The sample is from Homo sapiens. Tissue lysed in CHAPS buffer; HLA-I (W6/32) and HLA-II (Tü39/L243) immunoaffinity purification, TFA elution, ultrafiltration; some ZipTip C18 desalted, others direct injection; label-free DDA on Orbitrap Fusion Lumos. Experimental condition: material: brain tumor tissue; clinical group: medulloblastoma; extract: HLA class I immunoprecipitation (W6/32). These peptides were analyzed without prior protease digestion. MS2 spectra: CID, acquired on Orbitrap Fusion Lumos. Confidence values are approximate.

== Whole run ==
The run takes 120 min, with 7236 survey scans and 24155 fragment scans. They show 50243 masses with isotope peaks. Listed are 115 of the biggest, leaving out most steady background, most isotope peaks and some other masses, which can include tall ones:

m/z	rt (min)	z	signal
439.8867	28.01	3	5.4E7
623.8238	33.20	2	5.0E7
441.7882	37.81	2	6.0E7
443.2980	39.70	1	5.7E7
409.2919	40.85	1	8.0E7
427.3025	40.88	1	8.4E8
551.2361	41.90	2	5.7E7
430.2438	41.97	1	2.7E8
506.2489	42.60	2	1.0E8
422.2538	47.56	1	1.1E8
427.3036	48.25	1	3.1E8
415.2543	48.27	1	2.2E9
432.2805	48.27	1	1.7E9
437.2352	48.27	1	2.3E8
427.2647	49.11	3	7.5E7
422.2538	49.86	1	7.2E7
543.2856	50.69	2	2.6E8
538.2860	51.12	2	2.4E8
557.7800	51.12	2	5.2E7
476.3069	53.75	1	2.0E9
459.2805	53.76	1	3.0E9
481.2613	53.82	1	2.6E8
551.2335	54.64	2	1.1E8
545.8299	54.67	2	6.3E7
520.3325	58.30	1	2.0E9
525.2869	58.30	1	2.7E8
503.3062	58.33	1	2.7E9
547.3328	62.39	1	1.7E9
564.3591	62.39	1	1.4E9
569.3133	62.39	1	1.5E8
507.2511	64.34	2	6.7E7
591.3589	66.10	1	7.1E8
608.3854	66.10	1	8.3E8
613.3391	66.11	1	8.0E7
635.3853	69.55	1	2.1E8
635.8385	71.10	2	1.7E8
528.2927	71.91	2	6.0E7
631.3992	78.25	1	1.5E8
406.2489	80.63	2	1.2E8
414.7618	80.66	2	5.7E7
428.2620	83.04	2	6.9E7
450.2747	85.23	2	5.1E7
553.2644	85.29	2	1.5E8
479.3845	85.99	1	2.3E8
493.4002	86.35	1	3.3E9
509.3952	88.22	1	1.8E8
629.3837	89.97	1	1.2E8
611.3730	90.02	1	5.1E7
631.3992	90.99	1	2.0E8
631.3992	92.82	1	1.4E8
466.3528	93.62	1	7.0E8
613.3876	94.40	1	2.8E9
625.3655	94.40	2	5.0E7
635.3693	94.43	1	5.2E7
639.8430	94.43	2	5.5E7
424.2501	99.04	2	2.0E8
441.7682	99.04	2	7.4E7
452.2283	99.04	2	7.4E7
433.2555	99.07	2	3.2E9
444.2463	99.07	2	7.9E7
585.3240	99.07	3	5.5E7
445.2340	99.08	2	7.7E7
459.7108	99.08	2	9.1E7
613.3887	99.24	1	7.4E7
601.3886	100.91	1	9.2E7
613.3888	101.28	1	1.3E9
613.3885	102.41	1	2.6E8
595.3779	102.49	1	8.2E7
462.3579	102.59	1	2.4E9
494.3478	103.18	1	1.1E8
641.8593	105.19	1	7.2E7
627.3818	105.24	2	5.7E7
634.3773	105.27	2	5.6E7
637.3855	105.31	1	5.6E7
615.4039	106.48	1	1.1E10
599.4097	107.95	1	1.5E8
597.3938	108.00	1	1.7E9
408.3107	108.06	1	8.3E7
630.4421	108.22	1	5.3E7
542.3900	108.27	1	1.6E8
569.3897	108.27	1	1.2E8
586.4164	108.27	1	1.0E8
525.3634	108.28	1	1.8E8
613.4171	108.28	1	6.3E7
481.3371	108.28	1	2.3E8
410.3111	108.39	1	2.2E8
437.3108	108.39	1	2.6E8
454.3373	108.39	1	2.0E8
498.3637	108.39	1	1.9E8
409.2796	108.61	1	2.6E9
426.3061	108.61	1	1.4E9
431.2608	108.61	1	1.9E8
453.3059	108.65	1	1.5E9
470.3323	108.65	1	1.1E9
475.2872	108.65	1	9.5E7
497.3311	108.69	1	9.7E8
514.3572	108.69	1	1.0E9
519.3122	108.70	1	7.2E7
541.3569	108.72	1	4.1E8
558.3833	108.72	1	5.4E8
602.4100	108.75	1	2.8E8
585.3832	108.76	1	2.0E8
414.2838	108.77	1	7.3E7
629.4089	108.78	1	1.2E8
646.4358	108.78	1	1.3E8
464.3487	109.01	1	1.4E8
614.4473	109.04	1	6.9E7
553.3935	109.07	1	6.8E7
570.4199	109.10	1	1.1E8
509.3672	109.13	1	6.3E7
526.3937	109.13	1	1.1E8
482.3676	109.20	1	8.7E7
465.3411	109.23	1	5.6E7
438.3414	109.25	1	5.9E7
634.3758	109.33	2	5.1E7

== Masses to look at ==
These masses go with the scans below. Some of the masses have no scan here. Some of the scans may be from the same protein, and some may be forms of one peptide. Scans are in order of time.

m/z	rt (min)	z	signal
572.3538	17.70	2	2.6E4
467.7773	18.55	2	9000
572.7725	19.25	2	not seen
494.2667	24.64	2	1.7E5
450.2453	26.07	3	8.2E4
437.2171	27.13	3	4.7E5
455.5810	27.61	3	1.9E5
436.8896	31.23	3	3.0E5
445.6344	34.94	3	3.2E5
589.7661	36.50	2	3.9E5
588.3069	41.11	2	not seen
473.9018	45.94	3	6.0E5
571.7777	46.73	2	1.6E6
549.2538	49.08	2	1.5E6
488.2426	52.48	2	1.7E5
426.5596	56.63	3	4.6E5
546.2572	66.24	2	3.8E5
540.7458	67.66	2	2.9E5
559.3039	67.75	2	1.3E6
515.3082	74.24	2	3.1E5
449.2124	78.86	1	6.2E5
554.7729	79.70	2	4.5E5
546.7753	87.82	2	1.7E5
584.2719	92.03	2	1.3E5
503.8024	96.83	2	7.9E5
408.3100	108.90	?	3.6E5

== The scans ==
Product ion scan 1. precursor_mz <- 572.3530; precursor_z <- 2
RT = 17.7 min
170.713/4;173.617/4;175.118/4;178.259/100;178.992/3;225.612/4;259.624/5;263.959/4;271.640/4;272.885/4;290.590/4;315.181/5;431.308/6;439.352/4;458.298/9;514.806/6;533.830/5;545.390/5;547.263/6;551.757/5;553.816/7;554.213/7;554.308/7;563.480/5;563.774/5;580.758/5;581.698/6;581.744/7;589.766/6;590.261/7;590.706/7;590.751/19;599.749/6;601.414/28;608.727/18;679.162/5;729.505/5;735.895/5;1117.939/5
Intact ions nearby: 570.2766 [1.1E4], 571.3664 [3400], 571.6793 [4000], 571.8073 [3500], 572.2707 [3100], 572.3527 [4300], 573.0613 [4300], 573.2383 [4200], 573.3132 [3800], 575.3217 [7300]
Proposed sequence: EVWKGIKKR [0.90]
Source protein: 18S rRNA aminocarboxypropyltransferase (TSR3, Q9UJK0)
Peak labels: 175.118: y1; 431.308: y3; 458.298: y7++; 601.414: y5; 729.505: y6

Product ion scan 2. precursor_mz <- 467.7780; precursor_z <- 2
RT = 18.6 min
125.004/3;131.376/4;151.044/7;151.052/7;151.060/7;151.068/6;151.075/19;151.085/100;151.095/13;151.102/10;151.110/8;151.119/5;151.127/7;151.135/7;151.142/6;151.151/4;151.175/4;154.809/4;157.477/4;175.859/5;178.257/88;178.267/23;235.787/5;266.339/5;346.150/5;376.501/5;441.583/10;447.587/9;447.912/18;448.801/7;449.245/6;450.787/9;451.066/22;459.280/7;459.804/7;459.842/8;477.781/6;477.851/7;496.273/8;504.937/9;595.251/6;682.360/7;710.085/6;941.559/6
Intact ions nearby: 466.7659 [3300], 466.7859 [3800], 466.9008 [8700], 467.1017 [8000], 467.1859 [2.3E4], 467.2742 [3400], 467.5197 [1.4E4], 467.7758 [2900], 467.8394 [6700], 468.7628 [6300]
Proposed sequence: unassigned

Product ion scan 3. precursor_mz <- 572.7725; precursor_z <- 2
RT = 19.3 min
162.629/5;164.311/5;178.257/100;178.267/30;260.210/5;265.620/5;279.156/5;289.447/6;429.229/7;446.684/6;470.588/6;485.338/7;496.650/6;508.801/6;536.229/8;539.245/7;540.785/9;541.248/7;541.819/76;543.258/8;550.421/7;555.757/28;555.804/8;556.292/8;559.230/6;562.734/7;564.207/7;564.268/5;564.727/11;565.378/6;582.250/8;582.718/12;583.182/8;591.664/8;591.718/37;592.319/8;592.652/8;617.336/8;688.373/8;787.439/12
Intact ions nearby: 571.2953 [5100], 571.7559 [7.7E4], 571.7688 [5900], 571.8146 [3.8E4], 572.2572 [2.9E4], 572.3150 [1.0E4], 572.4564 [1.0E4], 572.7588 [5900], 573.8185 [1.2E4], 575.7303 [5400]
Proposed sequence: no confident match

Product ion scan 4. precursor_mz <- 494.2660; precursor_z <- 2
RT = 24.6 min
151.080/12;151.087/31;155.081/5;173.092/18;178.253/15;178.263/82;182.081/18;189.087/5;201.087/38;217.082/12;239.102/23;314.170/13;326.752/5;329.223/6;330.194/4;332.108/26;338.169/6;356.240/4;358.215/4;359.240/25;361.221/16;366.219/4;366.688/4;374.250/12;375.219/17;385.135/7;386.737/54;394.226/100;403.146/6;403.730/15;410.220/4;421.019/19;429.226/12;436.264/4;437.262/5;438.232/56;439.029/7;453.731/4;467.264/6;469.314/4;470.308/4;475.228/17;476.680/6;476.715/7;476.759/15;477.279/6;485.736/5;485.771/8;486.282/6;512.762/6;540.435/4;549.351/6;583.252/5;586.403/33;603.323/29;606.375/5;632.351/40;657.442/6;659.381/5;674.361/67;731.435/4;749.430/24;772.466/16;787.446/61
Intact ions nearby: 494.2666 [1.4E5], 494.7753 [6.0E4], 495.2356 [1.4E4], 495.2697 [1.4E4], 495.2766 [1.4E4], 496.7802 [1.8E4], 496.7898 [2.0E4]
Proposed sequence: AEIAKHVGY [0.99]
Source protein: Glutamate receptor 1 (GRIA1, P42261)
Peak labels: 173.092: a2; 182.081: y1; 201.087: b2; 239.102: y2; 314.170: b3; 338.169: y3; 375.219: b7++; 394.226: y7++; 403.730: b8++; 436.264: internal-AKHV; 475.228: y4; 603.323: y5; 632.351: b6-H2O; 674.361: y6; 749.430: b7; 787.446: y7

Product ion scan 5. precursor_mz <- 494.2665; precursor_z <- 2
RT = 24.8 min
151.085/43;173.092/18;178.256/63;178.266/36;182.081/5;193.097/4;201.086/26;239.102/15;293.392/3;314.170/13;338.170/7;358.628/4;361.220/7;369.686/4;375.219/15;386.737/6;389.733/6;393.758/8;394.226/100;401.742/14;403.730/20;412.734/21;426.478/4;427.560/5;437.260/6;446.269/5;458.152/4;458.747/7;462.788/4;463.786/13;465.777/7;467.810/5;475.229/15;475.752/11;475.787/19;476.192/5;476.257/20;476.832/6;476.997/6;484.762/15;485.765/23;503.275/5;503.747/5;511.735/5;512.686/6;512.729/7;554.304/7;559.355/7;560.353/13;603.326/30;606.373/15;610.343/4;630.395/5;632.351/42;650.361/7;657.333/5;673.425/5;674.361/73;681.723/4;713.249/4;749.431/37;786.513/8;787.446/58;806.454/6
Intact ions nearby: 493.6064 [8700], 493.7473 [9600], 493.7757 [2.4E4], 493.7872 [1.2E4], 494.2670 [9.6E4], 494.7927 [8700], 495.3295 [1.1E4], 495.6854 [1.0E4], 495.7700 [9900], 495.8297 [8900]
Same precursor as scan 4 and at about the same time. Shared peaks include scan 4's y1, y2, y3, y4, y5, y6, y7 and y7++.
Proposed sequence: AEIAKHVGY [0.99]
Source protein: Glutamate receptor 1 (GRIA1, P42261)
Peak labels: 173.092: a2; 182.081: y1; 201.086: b2; 239.102: y2; 314.170: b3; 338.170: y3; 375.219: b7++; 394.226: y7++; 403.730: b8++; 458.747: y8++; 475.229: y4; 603.326: y5; 632.351: b6-H2O; 650.361: b6; 657.333: y6-NH3; 674.361: y6; 749.431: b7; 787.446: y7; 806.454: b8

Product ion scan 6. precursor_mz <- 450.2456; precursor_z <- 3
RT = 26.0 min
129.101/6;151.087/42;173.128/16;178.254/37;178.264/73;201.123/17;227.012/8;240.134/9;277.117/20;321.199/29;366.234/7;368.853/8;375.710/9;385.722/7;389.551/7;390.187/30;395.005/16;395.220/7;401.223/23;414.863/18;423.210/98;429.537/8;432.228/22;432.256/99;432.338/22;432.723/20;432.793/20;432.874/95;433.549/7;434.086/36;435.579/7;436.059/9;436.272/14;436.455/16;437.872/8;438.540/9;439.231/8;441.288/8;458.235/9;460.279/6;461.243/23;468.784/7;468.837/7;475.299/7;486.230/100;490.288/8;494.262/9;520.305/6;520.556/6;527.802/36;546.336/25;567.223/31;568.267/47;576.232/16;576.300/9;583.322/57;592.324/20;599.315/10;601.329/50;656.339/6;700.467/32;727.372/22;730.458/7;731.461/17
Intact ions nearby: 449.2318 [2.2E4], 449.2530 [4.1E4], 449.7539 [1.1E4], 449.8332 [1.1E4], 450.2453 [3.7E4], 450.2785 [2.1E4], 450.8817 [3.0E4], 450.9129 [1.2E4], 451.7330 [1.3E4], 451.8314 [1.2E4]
Proposed sequence: REAELGAKAKEF [0.99]
Source protein: Polyadenylate-binding protein 4 (PABPC4, Q13310)
Peak labels: 277.117: y2-H2O; 375.710: y7++; 432.256: y8++; 458.235: a4; 486.230: b4; 494.262: y4; 527.802: b10++; 583.322: b11-H2O++; 592.324: b11++; 599.315: b5; 656.339: b6; 727.372: b7

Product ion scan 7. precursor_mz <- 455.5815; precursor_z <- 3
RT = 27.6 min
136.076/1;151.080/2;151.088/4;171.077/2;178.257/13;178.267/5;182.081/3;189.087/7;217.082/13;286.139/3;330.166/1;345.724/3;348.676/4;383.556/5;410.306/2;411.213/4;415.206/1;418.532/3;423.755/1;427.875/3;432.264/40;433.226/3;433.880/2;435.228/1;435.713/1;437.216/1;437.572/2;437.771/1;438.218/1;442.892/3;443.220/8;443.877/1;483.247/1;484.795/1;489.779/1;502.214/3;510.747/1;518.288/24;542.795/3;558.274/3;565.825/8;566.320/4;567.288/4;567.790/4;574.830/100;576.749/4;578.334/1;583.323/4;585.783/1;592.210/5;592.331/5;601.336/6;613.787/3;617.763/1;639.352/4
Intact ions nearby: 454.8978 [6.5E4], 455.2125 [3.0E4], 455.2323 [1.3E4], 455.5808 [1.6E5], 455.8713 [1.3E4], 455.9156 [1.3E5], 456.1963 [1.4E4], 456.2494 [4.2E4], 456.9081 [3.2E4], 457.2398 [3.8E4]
Proposed sequence: SEIGDARRAKVY [0.99]
Source protein: Filamin-B (FLNB, O75369)
Peak labels: 136.076: imm. Y; 182.081: y1; 189.087: a2; 217.082: b2; 286.139: internal-IGD; 330.166: b3; 383.556: y10+++; 423.755: y7-NH3++; 432.264: y7++; 489.779: y8++; 502.214: b5; 518.288: y9++; 542.795: b10++; 565.825: y10-H2O++; 566.320: y10-NH3++; 574.830: y10++; 583.323: b11-H2O++; 592.331: b11++; 639.352: y11++

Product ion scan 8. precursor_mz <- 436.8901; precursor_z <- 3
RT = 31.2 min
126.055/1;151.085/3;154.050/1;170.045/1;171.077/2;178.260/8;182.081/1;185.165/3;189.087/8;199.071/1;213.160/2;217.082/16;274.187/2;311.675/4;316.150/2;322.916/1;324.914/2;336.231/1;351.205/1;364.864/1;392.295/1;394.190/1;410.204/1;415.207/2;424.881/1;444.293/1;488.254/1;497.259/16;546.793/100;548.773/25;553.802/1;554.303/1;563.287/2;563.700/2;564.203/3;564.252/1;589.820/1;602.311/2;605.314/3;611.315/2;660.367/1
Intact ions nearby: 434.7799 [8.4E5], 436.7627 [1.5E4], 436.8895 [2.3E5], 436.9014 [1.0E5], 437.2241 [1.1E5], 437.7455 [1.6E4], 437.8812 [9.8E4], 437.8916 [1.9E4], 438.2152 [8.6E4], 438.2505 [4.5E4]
Proposed sequence: SEVELEQRRY [0.95]
Source protein: RNA exonuclease 1 homolog (REXO1, Q8N1G1)
Peak labels: 182.081: y1; 189.087: a2; 199.071: b2-H2O; 217.082: b2; 311.675: y4++; 316.150: b3; 364.864: y8+++; 488.254: y7-H2O++; 497.259: y7++; 546.793: y8++; 602.311: y9-H2O++; 605.314: y4-NH3; 611.315: y9++

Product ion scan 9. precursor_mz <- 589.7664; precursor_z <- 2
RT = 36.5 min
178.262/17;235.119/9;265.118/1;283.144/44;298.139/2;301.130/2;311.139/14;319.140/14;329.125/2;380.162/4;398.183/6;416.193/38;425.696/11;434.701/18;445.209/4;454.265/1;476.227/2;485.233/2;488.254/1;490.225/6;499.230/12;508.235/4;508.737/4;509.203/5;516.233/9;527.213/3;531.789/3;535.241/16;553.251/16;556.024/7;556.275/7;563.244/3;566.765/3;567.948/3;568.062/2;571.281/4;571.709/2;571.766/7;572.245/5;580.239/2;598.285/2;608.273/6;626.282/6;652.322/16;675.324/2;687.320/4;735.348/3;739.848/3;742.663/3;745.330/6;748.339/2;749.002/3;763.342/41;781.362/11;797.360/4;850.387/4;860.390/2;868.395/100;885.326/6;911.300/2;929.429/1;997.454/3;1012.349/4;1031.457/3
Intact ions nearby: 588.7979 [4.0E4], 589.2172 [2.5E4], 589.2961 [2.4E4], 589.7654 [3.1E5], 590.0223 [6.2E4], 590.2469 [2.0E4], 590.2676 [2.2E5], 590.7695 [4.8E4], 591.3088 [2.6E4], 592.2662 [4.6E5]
Proposed sequence: FYSEVHPHY [0.99]
Source protein: ADP-dependent glucokinase (ADPGK, Q9BRR6)
Peak labels: 235.119: internal-HP; 283.144: a2; 301.130: y2-H2O; 311.139: b2; 319.140: y2; 380.162: b3-H2O; 398.183: y3-H2O; 416.193: y3; 425.696: y7-H2O++; 434.701: y7++; 490.225: b8-H2O++; 499.230: b8++; 509.203: b4-H2O; 516.233: y8++; 527.213: b4; 535.241: y4-H2O; 553.251: y4; 598.285: a5; 608.273: b5-H2O; 626.282: b5; 652.322: y5; 735.348: a6; 745.330: b6-H2O; 763.342: b6; 781.362: y6; 850.387: y7-H2O; 860.390: b7; 868.395: y7; 997.454: b8; 1031.457: y8

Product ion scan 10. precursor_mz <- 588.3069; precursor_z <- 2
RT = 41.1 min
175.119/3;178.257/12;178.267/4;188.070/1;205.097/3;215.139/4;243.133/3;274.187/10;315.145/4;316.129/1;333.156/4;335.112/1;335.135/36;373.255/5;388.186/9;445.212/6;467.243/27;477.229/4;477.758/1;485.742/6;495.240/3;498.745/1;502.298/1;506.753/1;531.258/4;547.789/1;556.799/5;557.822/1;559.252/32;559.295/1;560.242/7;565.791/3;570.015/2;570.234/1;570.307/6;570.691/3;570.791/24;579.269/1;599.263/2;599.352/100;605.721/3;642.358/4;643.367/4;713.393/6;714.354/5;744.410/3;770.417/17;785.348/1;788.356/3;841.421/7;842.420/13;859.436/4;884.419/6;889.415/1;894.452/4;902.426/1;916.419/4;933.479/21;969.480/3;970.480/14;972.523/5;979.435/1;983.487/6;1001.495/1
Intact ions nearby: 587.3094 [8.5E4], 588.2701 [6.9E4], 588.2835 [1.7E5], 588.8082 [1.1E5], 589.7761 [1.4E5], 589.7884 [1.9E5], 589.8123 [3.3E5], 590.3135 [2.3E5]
Proposed sequence: EIYGNPEVVR [0.99]
Source protein: Zinc finger protein ZIC 5 (ZIC5, Q96T25)
Peak labels: 175.119: y1; 215.139: a2; 243.133: b2; 274.187: y2; 335.135: internal-YGN; 373.255: y3; 388.186: b3-H2O; 445.212: b4-H2O; 467.243: y8++; 502.298: y4; 559.252: b5-H2O; 599.352: y5; 713.393: y6; 770.417: y7; 785.348: b7-H2O; 884.419: b8-H2O; 902.426: b8; 933.479: y8; 983.487: b9-H2O; 1001.495: b9

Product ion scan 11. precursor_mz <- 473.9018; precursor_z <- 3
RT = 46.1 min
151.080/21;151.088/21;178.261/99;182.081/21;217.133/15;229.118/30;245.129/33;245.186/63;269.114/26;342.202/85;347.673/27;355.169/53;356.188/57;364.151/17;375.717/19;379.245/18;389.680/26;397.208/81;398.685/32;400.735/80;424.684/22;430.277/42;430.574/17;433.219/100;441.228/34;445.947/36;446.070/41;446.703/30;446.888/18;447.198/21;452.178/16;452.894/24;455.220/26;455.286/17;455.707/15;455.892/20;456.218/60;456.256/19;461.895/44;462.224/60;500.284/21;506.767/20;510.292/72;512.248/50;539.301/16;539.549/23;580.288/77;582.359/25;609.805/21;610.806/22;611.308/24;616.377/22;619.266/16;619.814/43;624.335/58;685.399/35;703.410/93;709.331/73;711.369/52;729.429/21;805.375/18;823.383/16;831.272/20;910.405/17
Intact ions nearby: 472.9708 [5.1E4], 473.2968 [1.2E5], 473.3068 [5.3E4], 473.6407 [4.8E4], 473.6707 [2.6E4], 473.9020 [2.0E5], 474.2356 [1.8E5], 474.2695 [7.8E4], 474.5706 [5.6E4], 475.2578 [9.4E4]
Proposed sequence: REFFESNIKSY [0.99]
Source protein: Tetraspanin-14 (TSPAN14, Q8NG11)
Peak labels: 182.081: y1; 269.114: y2; 347.673: y6-NH3++; 355.169: b5++; 356.188: y6++; 364.151: internal-FES; 389.680: b6-H2O++; 397.208: y3; 398.685: b6++; 433.219: b3; 446.703: b7-H2O++; 447.198: b7-NH3++; 455.707: b7++; 510.292: y4; 512.248: b8++; 580.288: b4; 610.806: b10-H2O++; 611.308: b10-H2O++ M+1; 619.814: b10++; 624.335: y5; 709.331: b5; 711.369: y6; 823.383: y7-NH3; 910.405: b7

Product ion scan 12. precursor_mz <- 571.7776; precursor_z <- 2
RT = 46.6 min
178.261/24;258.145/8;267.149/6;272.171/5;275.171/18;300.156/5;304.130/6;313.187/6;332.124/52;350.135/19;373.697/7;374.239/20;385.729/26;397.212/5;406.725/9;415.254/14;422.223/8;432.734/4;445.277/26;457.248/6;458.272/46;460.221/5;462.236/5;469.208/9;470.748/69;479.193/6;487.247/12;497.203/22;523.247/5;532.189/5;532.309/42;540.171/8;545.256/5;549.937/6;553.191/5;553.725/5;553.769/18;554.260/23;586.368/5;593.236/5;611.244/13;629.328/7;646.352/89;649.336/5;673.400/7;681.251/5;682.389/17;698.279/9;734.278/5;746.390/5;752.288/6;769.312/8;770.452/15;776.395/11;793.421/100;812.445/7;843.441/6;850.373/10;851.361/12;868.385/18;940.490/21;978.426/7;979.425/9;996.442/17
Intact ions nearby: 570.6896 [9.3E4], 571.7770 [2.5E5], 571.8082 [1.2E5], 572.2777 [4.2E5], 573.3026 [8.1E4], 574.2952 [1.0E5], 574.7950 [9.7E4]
Proposed sequence: DSFFNSAVQK [0.99]
Source protein: Dolichyl-diphosphooligosaccharide--protein glycosyltransferase 48 kDa subunit (DDOST, P39656)
Peak labels: 258.145: y2-NH3; 275.171: y2; 332.124: b3-H2O; 350.135: b3; 374.239: y3; 397.212: y7++; 445.277: y4; 462.236: y8-NH3++; 469.208: a4; 470.748: y8++; 479.193: b4-H2O; 497.203: b4; 532.309: y5; 593.236: b5-H2O; 611.244: b5; 629.328: y6-NH3; 646.352: y6; 681.251: b6-NH3; 698.279: b6; 752.288: b7-NH3; 769.312: b7; 776.395: y7-NH3; 793.421: y7; 850.373: b8-H2O; 851.361: b8-NH3; 868.385: b8; 940.490: y8; 978.426: b9-H2O; 979.425: b9-H2O M+1; 996.442: b9

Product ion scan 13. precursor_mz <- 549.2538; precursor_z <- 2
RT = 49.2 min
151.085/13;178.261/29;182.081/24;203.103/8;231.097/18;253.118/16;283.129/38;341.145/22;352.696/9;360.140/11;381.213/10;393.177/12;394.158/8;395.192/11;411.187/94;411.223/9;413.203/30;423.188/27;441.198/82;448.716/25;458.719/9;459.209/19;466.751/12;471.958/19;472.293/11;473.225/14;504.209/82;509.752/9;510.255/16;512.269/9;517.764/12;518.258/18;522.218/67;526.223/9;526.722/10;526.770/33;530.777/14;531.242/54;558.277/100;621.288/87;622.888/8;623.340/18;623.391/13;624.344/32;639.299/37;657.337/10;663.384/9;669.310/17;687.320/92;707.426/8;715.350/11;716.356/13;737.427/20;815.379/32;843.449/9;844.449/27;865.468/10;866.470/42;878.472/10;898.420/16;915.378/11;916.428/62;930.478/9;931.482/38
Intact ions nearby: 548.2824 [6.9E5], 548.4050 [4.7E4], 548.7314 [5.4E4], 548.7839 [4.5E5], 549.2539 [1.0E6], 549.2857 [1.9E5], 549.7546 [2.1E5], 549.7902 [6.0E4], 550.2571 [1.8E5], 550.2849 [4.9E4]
Proposed sequence: EESIVEQTY [0.99]
Source protein: GA-binding protein alpha chain (GABPA, Q06546)
Peak labels: 182.081: y1; 231.097: a2; 283.129: y2; 393.177: y3-H2O; 394.158: y3-NH3; 411.187: y3; 441.198: b4-H2O; 459.209: b4; 522.218: y4-H2O; 558.277: b5; 621.288: y5-H2O; 639.299: y5; 669.310: b6-H2O; 687.320: b6; 815.379: b7; 898.420: b8-H2O; 916.428: b8
Apparently also in the isolation window: TEEILEKSF/2 at m/z 548.28, with 253.118: y2; 360.140: b3; 381.213: y3; 473.225: b4; 510.255: y4; 623.340: y5; 715.350: b6; 843.449: b7; 865.468: y7; 930.478: b8

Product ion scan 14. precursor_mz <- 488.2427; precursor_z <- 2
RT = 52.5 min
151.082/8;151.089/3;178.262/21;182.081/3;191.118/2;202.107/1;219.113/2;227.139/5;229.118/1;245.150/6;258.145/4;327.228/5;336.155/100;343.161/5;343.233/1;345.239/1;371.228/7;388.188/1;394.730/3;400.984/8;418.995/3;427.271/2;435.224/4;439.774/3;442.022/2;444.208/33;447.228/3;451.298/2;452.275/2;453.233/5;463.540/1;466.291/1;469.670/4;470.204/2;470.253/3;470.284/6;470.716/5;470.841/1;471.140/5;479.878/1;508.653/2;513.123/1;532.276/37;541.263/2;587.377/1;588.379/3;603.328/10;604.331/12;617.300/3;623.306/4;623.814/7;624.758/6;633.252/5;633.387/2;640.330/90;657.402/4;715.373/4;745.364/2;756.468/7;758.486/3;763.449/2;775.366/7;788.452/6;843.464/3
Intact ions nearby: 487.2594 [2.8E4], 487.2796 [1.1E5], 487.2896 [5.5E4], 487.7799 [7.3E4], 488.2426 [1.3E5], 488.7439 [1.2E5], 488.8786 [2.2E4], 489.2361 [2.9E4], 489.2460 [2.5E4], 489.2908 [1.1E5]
Proposed sequence: SLNEPVPGY [0.99]
Source protein: CWF19-like protein 1 (CWF19L1, Q69YN2)
Peak labels: 182.081: y1; 336.155: y3; 435.224: y4; 444.208: b4; 532.276: y5; 541.263: b5; 623.306: b6-NH3; 640.330: b6; 775.366: y7

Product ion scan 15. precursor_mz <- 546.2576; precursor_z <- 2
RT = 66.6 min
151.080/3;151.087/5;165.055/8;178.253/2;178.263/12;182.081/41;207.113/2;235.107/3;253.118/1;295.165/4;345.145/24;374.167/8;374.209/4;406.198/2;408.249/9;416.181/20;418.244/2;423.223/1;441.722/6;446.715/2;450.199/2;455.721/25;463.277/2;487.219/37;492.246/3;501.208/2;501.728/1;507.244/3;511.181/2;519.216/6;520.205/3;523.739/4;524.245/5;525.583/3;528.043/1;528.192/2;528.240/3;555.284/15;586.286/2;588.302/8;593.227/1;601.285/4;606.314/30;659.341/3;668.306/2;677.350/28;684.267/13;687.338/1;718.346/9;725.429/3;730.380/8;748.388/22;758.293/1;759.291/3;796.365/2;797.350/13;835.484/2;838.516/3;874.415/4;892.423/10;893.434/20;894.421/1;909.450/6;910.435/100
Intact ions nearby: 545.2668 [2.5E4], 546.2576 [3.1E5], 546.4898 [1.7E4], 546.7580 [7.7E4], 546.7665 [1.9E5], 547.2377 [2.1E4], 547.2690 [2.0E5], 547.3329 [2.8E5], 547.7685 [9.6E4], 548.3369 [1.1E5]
Proposed sequence: STNAYM[+15.9949]LIY [0.99]
Source protein: Ubiquitin carboxyl-terminal hydrolase 47 (USP47, Q96K76)
Peak labels: 182.081: y1; 295.165: y2; 374.167: b4; 374.209: internal-M[+15.9949]LI; 408.249: y3; 450.199: internal-TNAY; 519.216: b5-H2O; 520.205: b5-NH3; 555.284: y4; 684.267: b6; 718.346: y5; 797.350: b7; 892.423: b8-H2O; 910.435: b8
Apparently also in the isolation window: YLETVAAYY/2 at m/z 546.77, with 345.145: y2; 406.198: b3; 416.181: y3; 487.219: y4; 507.244: b4; 586.286: y5; 606.314: b5; 677.350: b6; 687.338: y6; 748.388: b7

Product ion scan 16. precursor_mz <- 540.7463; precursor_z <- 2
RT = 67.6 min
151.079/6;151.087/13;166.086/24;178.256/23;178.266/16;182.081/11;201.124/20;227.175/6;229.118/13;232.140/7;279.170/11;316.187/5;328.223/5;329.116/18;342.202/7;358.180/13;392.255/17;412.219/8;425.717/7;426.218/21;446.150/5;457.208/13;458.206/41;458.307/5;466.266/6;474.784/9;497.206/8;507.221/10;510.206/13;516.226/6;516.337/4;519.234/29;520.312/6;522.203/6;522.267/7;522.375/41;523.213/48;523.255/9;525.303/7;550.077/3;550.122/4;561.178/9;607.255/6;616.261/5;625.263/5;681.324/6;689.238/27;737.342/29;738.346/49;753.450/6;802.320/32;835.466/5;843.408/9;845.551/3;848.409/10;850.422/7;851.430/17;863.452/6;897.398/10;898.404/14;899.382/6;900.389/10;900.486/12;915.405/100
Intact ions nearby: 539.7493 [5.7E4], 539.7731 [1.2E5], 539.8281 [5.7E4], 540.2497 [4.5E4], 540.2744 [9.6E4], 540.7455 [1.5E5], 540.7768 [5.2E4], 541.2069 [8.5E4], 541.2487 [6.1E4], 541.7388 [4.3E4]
Proposed sequence: SENDDQLLF [0.99]
Source protein: Zinc finger protein neuro-d4 (DPF1, Q92782) (or a close relative)
Peak labels: 166.086: y1; 279.170: y2; 392.255: y3; 446.150: b4; 520.312: y4; 561.178: b5; 689.238: b6; 802.320: b7; 897.398: b8-H2O; 915.405: b8

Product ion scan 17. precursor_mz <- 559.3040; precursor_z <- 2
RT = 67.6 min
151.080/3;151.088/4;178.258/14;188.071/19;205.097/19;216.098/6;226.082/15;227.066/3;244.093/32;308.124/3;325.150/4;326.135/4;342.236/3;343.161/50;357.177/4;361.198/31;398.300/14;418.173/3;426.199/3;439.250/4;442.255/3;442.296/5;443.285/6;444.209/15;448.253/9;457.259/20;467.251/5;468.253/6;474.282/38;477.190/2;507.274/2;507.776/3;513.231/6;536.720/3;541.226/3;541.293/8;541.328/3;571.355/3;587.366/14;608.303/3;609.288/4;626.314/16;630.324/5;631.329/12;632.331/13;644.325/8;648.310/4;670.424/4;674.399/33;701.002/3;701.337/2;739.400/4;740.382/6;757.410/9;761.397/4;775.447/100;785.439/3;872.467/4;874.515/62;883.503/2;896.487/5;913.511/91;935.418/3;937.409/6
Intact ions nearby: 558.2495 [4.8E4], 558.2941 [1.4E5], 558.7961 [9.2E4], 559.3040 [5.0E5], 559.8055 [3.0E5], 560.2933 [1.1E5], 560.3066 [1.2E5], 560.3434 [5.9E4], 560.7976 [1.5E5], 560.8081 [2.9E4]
Proposed sequence: NEVTSILRW [0.99]
Source protein: Alkaline phosphatase, tissue-nonspecific isozyme (ALPL, P05186)
Peak labels: 205.097: y1; 216.098: a2; 226.082: b2-H2O; 227.066: b2-NH3; 244.093: b2; 325.150: b3-H2O; 326.135: b3-NH3; 343.161: b3; 361.198: y2; 426.199: b4-H2O; 444.209: b4; 448.253: b8-H2O++; 457.259: b8++; 474.282: y3; 513.231: b5-H2O; 587.366: y4; 626.314: b6-H2O; 644.325: b6; 674.399: y5; 739.400: b7-H2O; 740.382: b7-NH3; 757.410: b7; 775.447: y6; 874.515: y7; 896.487: b8-NH3; 913.511: b8

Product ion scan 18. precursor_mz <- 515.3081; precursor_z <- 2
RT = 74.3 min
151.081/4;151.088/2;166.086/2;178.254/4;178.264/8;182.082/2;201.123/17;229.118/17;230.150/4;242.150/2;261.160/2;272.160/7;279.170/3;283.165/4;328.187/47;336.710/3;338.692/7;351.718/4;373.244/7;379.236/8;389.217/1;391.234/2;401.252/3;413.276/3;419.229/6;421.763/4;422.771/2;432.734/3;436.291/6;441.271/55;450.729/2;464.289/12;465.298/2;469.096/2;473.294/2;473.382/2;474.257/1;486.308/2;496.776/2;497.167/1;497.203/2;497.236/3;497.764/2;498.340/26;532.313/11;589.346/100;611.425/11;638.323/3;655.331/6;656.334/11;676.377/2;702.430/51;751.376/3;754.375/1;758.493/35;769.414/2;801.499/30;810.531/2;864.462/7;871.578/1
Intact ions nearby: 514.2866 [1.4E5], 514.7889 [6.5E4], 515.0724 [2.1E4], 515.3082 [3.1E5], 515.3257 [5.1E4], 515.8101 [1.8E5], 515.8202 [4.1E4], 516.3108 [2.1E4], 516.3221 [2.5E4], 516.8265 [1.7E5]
Proposed sequence: DLVIPFAVR [0.90]
Source protein: Filamin-B (FLNB, O75369)
Peak labels: 201.123: a2; 229.118: b2; 328.187: b3; 351.718: y6++; 401.252: y7++; 413.276: a4; 441.271: b4; 589.346: y5; 702.430: y6; 801.499: y7
Apparently also in the isolation window: TGIFLPILR/2 at m/z 515.33, with 272.160: b3; 419.229: b4; 498.340: y4; 532.313: b5; 611.425: y5; 758.493: y6; 871.578: y7

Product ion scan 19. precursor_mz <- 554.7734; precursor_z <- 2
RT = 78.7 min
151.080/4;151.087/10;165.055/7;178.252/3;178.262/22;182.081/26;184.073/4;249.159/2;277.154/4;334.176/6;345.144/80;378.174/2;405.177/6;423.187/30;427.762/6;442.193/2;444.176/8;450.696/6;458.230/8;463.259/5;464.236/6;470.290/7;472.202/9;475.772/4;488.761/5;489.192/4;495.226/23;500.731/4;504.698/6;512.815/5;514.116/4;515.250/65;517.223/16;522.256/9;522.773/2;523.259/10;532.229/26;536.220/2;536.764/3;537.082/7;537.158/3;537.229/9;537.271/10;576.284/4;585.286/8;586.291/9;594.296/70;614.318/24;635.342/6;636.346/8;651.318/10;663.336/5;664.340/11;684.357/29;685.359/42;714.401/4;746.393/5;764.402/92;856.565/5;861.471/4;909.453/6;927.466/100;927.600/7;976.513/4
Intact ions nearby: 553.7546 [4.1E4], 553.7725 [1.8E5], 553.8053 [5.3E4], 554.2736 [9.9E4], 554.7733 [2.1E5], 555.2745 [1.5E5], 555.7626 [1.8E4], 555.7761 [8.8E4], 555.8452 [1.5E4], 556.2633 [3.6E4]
Proposed sequence: IFSM[+15.9949]VGLYY [0.99]
Source protein: Dolichyl-diphosphooligosaccharide--protein glycosyltransferase subunit KCP2 (KRTCAP2, Q8N6L1)
Peak labels: 182.081: y1; 249.159: internal-LY-CO; 277.154: internal-LY; 334.176: internal-GLY; 345.144: y2; 458.230: y3; 495.226: b4; 515.250: y4; 522.773: precursor-CH4SO++; 576.284: b5-H2O; 594.296: b5; 614.318: y5; 651.318: b6; 746.393: b7-H2O; 764.402: b7; 909.453: b8-H2O; 927.466: b8

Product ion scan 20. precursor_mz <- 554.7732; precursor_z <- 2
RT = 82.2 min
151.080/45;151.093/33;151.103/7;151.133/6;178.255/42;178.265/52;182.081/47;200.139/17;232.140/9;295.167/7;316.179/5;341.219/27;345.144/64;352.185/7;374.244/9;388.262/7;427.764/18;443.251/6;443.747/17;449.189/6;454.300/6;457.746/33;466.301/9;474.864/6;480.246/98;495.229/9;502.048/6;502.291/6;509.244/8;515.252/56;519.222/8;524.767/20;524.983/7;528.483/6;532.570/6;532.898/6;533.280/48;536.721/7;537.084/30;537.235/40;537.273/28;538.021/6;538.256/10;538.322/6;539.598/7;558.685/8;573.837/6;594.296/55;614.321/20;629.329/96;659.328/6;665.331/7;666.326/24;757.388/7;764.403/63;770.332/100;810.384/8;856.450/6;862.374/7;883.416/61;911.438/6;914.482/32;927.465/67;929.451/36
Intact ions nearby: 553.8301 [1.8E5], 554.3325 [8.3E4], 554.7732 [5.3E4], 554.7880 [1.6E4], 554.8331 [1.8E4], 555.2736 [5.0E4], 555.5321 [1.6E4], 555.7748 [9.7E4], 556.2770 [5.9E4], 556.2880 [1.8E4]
Same precursor as scan 19, but 3 min later. Shared peaks include that scan's b4, b5, b7, b8, y1, y2, y4 and y5.
Proposed sequence: IFSM[+15.9949]VGLYY [0.98]
Source protein: Dolichyl-diphosphooligosaccharide--protein glycosyltransferase subunit KCP2 (KRTCAP2, Q8N6L1)
Peak labels: 182.081: y1; 345.144: y2; 495.229: b4; 515.252: y4; 594.296: b5; 614.321: y5; 764.403: b7; 927.465: b8

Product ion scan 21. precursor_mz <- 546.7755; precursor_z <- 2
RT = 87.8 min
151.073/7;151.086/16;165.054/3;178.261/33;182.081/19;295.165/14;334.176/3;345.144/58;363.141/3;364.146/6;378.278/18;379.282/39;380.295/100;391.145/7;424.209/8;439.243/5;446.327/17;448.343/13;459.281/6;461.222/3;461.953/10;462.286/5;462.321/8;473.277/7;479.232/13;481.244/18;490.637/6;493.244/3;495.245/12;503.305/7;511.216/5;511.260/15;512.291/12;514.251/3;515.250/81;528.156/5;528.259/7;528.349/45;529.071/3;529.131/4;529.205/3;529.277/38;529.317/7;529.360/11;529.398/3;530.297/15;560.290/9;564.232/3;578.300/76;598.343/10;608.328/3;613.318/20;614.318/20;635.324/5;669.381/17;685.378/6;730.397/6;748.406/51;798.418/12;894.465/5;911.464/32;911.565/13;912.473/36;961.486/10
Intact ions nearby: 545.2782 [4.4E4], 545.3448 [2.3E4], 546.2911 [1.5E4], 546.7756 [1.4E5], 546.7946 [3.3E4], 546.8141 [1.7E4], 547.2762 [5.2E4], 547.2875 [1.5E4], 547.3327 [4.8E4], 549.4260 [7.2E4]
Against scan 20, this peptide measures about 16.00 Da lighter. Shared peaks include that scan's y1, y2, y4 and y5. Shifted by that mass: scan 20's b4 to 479.232, b5 to 578.300, b7 to 748.406, b8 to 911.464.
Proposed sequence: IFSMVGLYY [0.99]
Source protein: Dolichyl-diphosphooligosaccharide--protein glycosyltransferase subunit KCP2 (KRTCAP2, Q8N6L1)
Peak labels: 182.081: y1; 334.176: internal-GLY; 345.144: y2; 461.222: b4-H2O; 479.232: b4; 515.250: y4; 560.290: b5-H2O; 578.300: b5; 614.318: y5; 635.324: b6; 730.397: b7-H2O; 748.406: b7; 911.464: b8; 912.473: b8 M+1
Apparently also in the isolation window: EEIIIAEYL/2 at m/z 546.79, with 295.165: y2; 424.209: y3; 495.245: y4; 598.343: b5; 608.328: y5; 669.381: b6; 961.486: b8

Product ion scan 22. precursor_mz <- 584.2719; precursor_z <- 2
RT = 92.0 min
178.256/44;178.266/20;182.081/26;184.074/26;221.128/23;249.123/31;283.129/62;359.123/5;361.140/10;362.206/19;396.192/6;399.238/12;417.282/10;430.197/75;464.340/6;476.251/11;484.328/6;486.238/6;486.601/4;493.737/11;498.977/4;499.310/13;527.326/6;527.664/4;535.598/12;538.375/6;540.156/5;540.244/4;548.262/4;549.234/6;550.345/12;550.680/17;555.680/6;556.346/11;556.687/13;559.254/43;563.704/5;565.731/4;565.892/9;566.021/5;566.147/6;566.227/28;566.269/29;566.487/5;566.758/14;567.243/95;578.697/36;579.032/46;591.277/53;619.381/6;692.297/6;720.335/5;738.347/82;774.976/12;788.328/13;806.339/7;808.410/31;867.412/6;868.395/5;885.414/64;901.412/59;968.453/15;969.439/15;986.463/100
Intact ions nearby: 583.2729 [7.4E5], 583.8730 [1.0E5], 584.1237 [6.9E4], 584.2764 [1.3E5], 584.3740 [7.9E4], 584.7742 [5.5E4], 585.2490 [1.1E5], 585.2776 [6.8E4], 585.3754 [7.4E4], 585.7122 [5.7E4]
Proposed sequence: TFINDFFTY [0.99]
Source protein: Protein-arginine deiminase type-4 (PADI4, Q9UM07)
Peak labels: 182.081: y1; 221.128: a2; 249.123: b2; 283.129: y2; 362.206: b3; 396.192: internal-FFT; 430.197: y3; 476.251: b4; 559.254: y4-H2O; 591.277: b5; 692.297: y5; 720.335: b6-H2O; 738.347: b6; 788.328: y6-H2O; 806.339: y6; 867.412: b7-H2O; 868.395: b7-NH3; 885.414: b7; 901.412: y7-H2O; 968.453: b8-H2O; 969.439: b8-NH3; 986.463: b8

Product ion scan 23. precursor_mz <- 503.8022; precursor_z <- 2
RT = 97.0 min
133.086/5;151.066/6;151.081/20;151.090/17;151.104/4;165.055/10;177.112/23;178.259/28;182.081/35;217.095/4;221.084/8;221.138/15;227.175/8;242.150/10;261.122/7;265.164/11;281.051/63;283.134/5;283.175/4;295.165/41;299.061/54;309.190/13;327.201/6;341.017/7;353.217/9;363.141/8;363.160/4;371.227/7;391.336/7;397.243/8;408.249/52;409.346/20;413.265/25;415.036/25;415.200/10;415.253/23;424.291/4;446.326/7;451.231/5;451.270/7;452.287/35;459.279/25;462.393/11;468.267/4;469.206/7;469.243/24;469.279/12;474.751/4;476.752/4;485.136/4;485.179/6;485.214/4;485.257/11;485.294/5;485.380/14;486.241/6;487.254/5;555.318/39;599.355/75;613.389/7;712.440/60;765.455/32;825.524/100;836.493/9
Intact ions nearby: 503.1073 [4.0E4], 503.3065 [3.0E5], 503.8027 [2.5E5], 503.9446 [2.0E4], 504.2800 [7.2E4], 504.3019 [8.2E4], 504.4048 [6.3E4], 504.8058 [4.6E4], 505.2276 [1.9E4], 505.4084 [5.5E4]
Proposed sequence: GIAPIFILY [0.99]
Source protein: Lysosomal proton-coupled steroid conjugate and bile acid symporter SLC46A3 (SLC46A3, Q7Z3Q1)
Peak labels: 182.081: y1; 227.175: internal-IL; 242.150: b3; 295.165: y2; 408.249: y3; 424.291: a5; 452.287: b5; 555.318: y4; 599.355: b6; 712.440: b7; 765.455: y6; 825.524: b8; 836.493: y7

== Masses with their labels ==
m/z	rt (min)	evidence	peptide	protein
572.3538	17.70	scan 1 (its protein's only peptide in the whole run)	EVWKGIKKR	TSR3 (rests on one peptide)
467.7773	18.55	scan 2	unlabelled	-
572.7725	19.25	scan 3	unlabelled	-
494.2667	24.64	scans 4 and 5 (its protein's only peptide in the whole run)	AEIAKHVGY	GRIA1 (rests on one peptide)
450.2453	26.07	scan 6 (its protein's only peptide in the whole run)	REAELGAKAKEF	PABPC4 (rests on one peptide)
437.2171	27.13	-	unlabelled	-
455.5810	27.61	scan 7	SEIGDARRAKVY	FLNB
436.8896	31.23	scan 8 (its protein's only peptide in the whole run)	SEVELEQRRY	REXO1 (rests on one peptide)
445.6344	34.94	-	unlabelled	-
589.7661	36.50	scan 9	FYSEVHPHY	ADPGK
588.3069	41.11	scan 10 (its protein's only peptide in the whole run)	EIYGNPEVVR	ZIC5 (rests on one peptide)
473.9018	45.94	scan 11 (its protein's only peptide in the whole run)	REFFESNIKSY	TSPAN14 (rests on one peptide)
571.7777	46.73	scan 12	DSFFNSAVQK	DDOST
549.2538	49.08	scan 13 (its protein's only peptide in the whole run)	EESIVEQTY	GABPA (rests on one peptide)
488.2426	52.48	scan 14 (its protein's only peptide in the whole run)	SLNEPVPGY	CWF19L1 (rests on one peptide)
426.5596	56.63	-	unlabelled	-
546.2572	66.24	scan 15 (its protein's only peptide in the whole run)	STNAYM[+15.9949]LIY	USP47 (rests on one peptide)
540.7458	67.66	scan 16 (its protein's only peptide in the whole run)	SENDDQLLF	DPF1 (or a close relative) (rests on one peptide)
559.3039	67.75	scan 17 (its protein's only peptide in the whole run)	NEVTSILRW	ALPL (rests on one peptide)
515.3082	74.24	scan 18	DLVIPFAVR	FLNB
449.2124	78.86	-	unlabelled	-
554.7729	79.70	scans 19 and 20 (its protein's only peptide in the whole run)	IFSM[+15.9949]VGLYY	KRTCAP2 (rests on one peptide)
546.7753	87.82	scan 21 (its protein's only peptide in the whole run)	IFSMVGLYY	KRTCAP2 (rests on one peptide)
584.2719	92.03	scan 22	TFINDFFTY	PADI4
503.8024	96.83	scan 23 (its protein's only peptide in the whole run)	GIAPIFILY	SLC46A3 (rests on one peptide)
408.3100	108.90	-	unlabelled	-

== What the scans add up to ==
- Scans 7 and 18: 2 peptides of Filamin-B (FLNB, O75369). These scans cover residues 1748-1756 and 1997-2008 of its 2602 residues.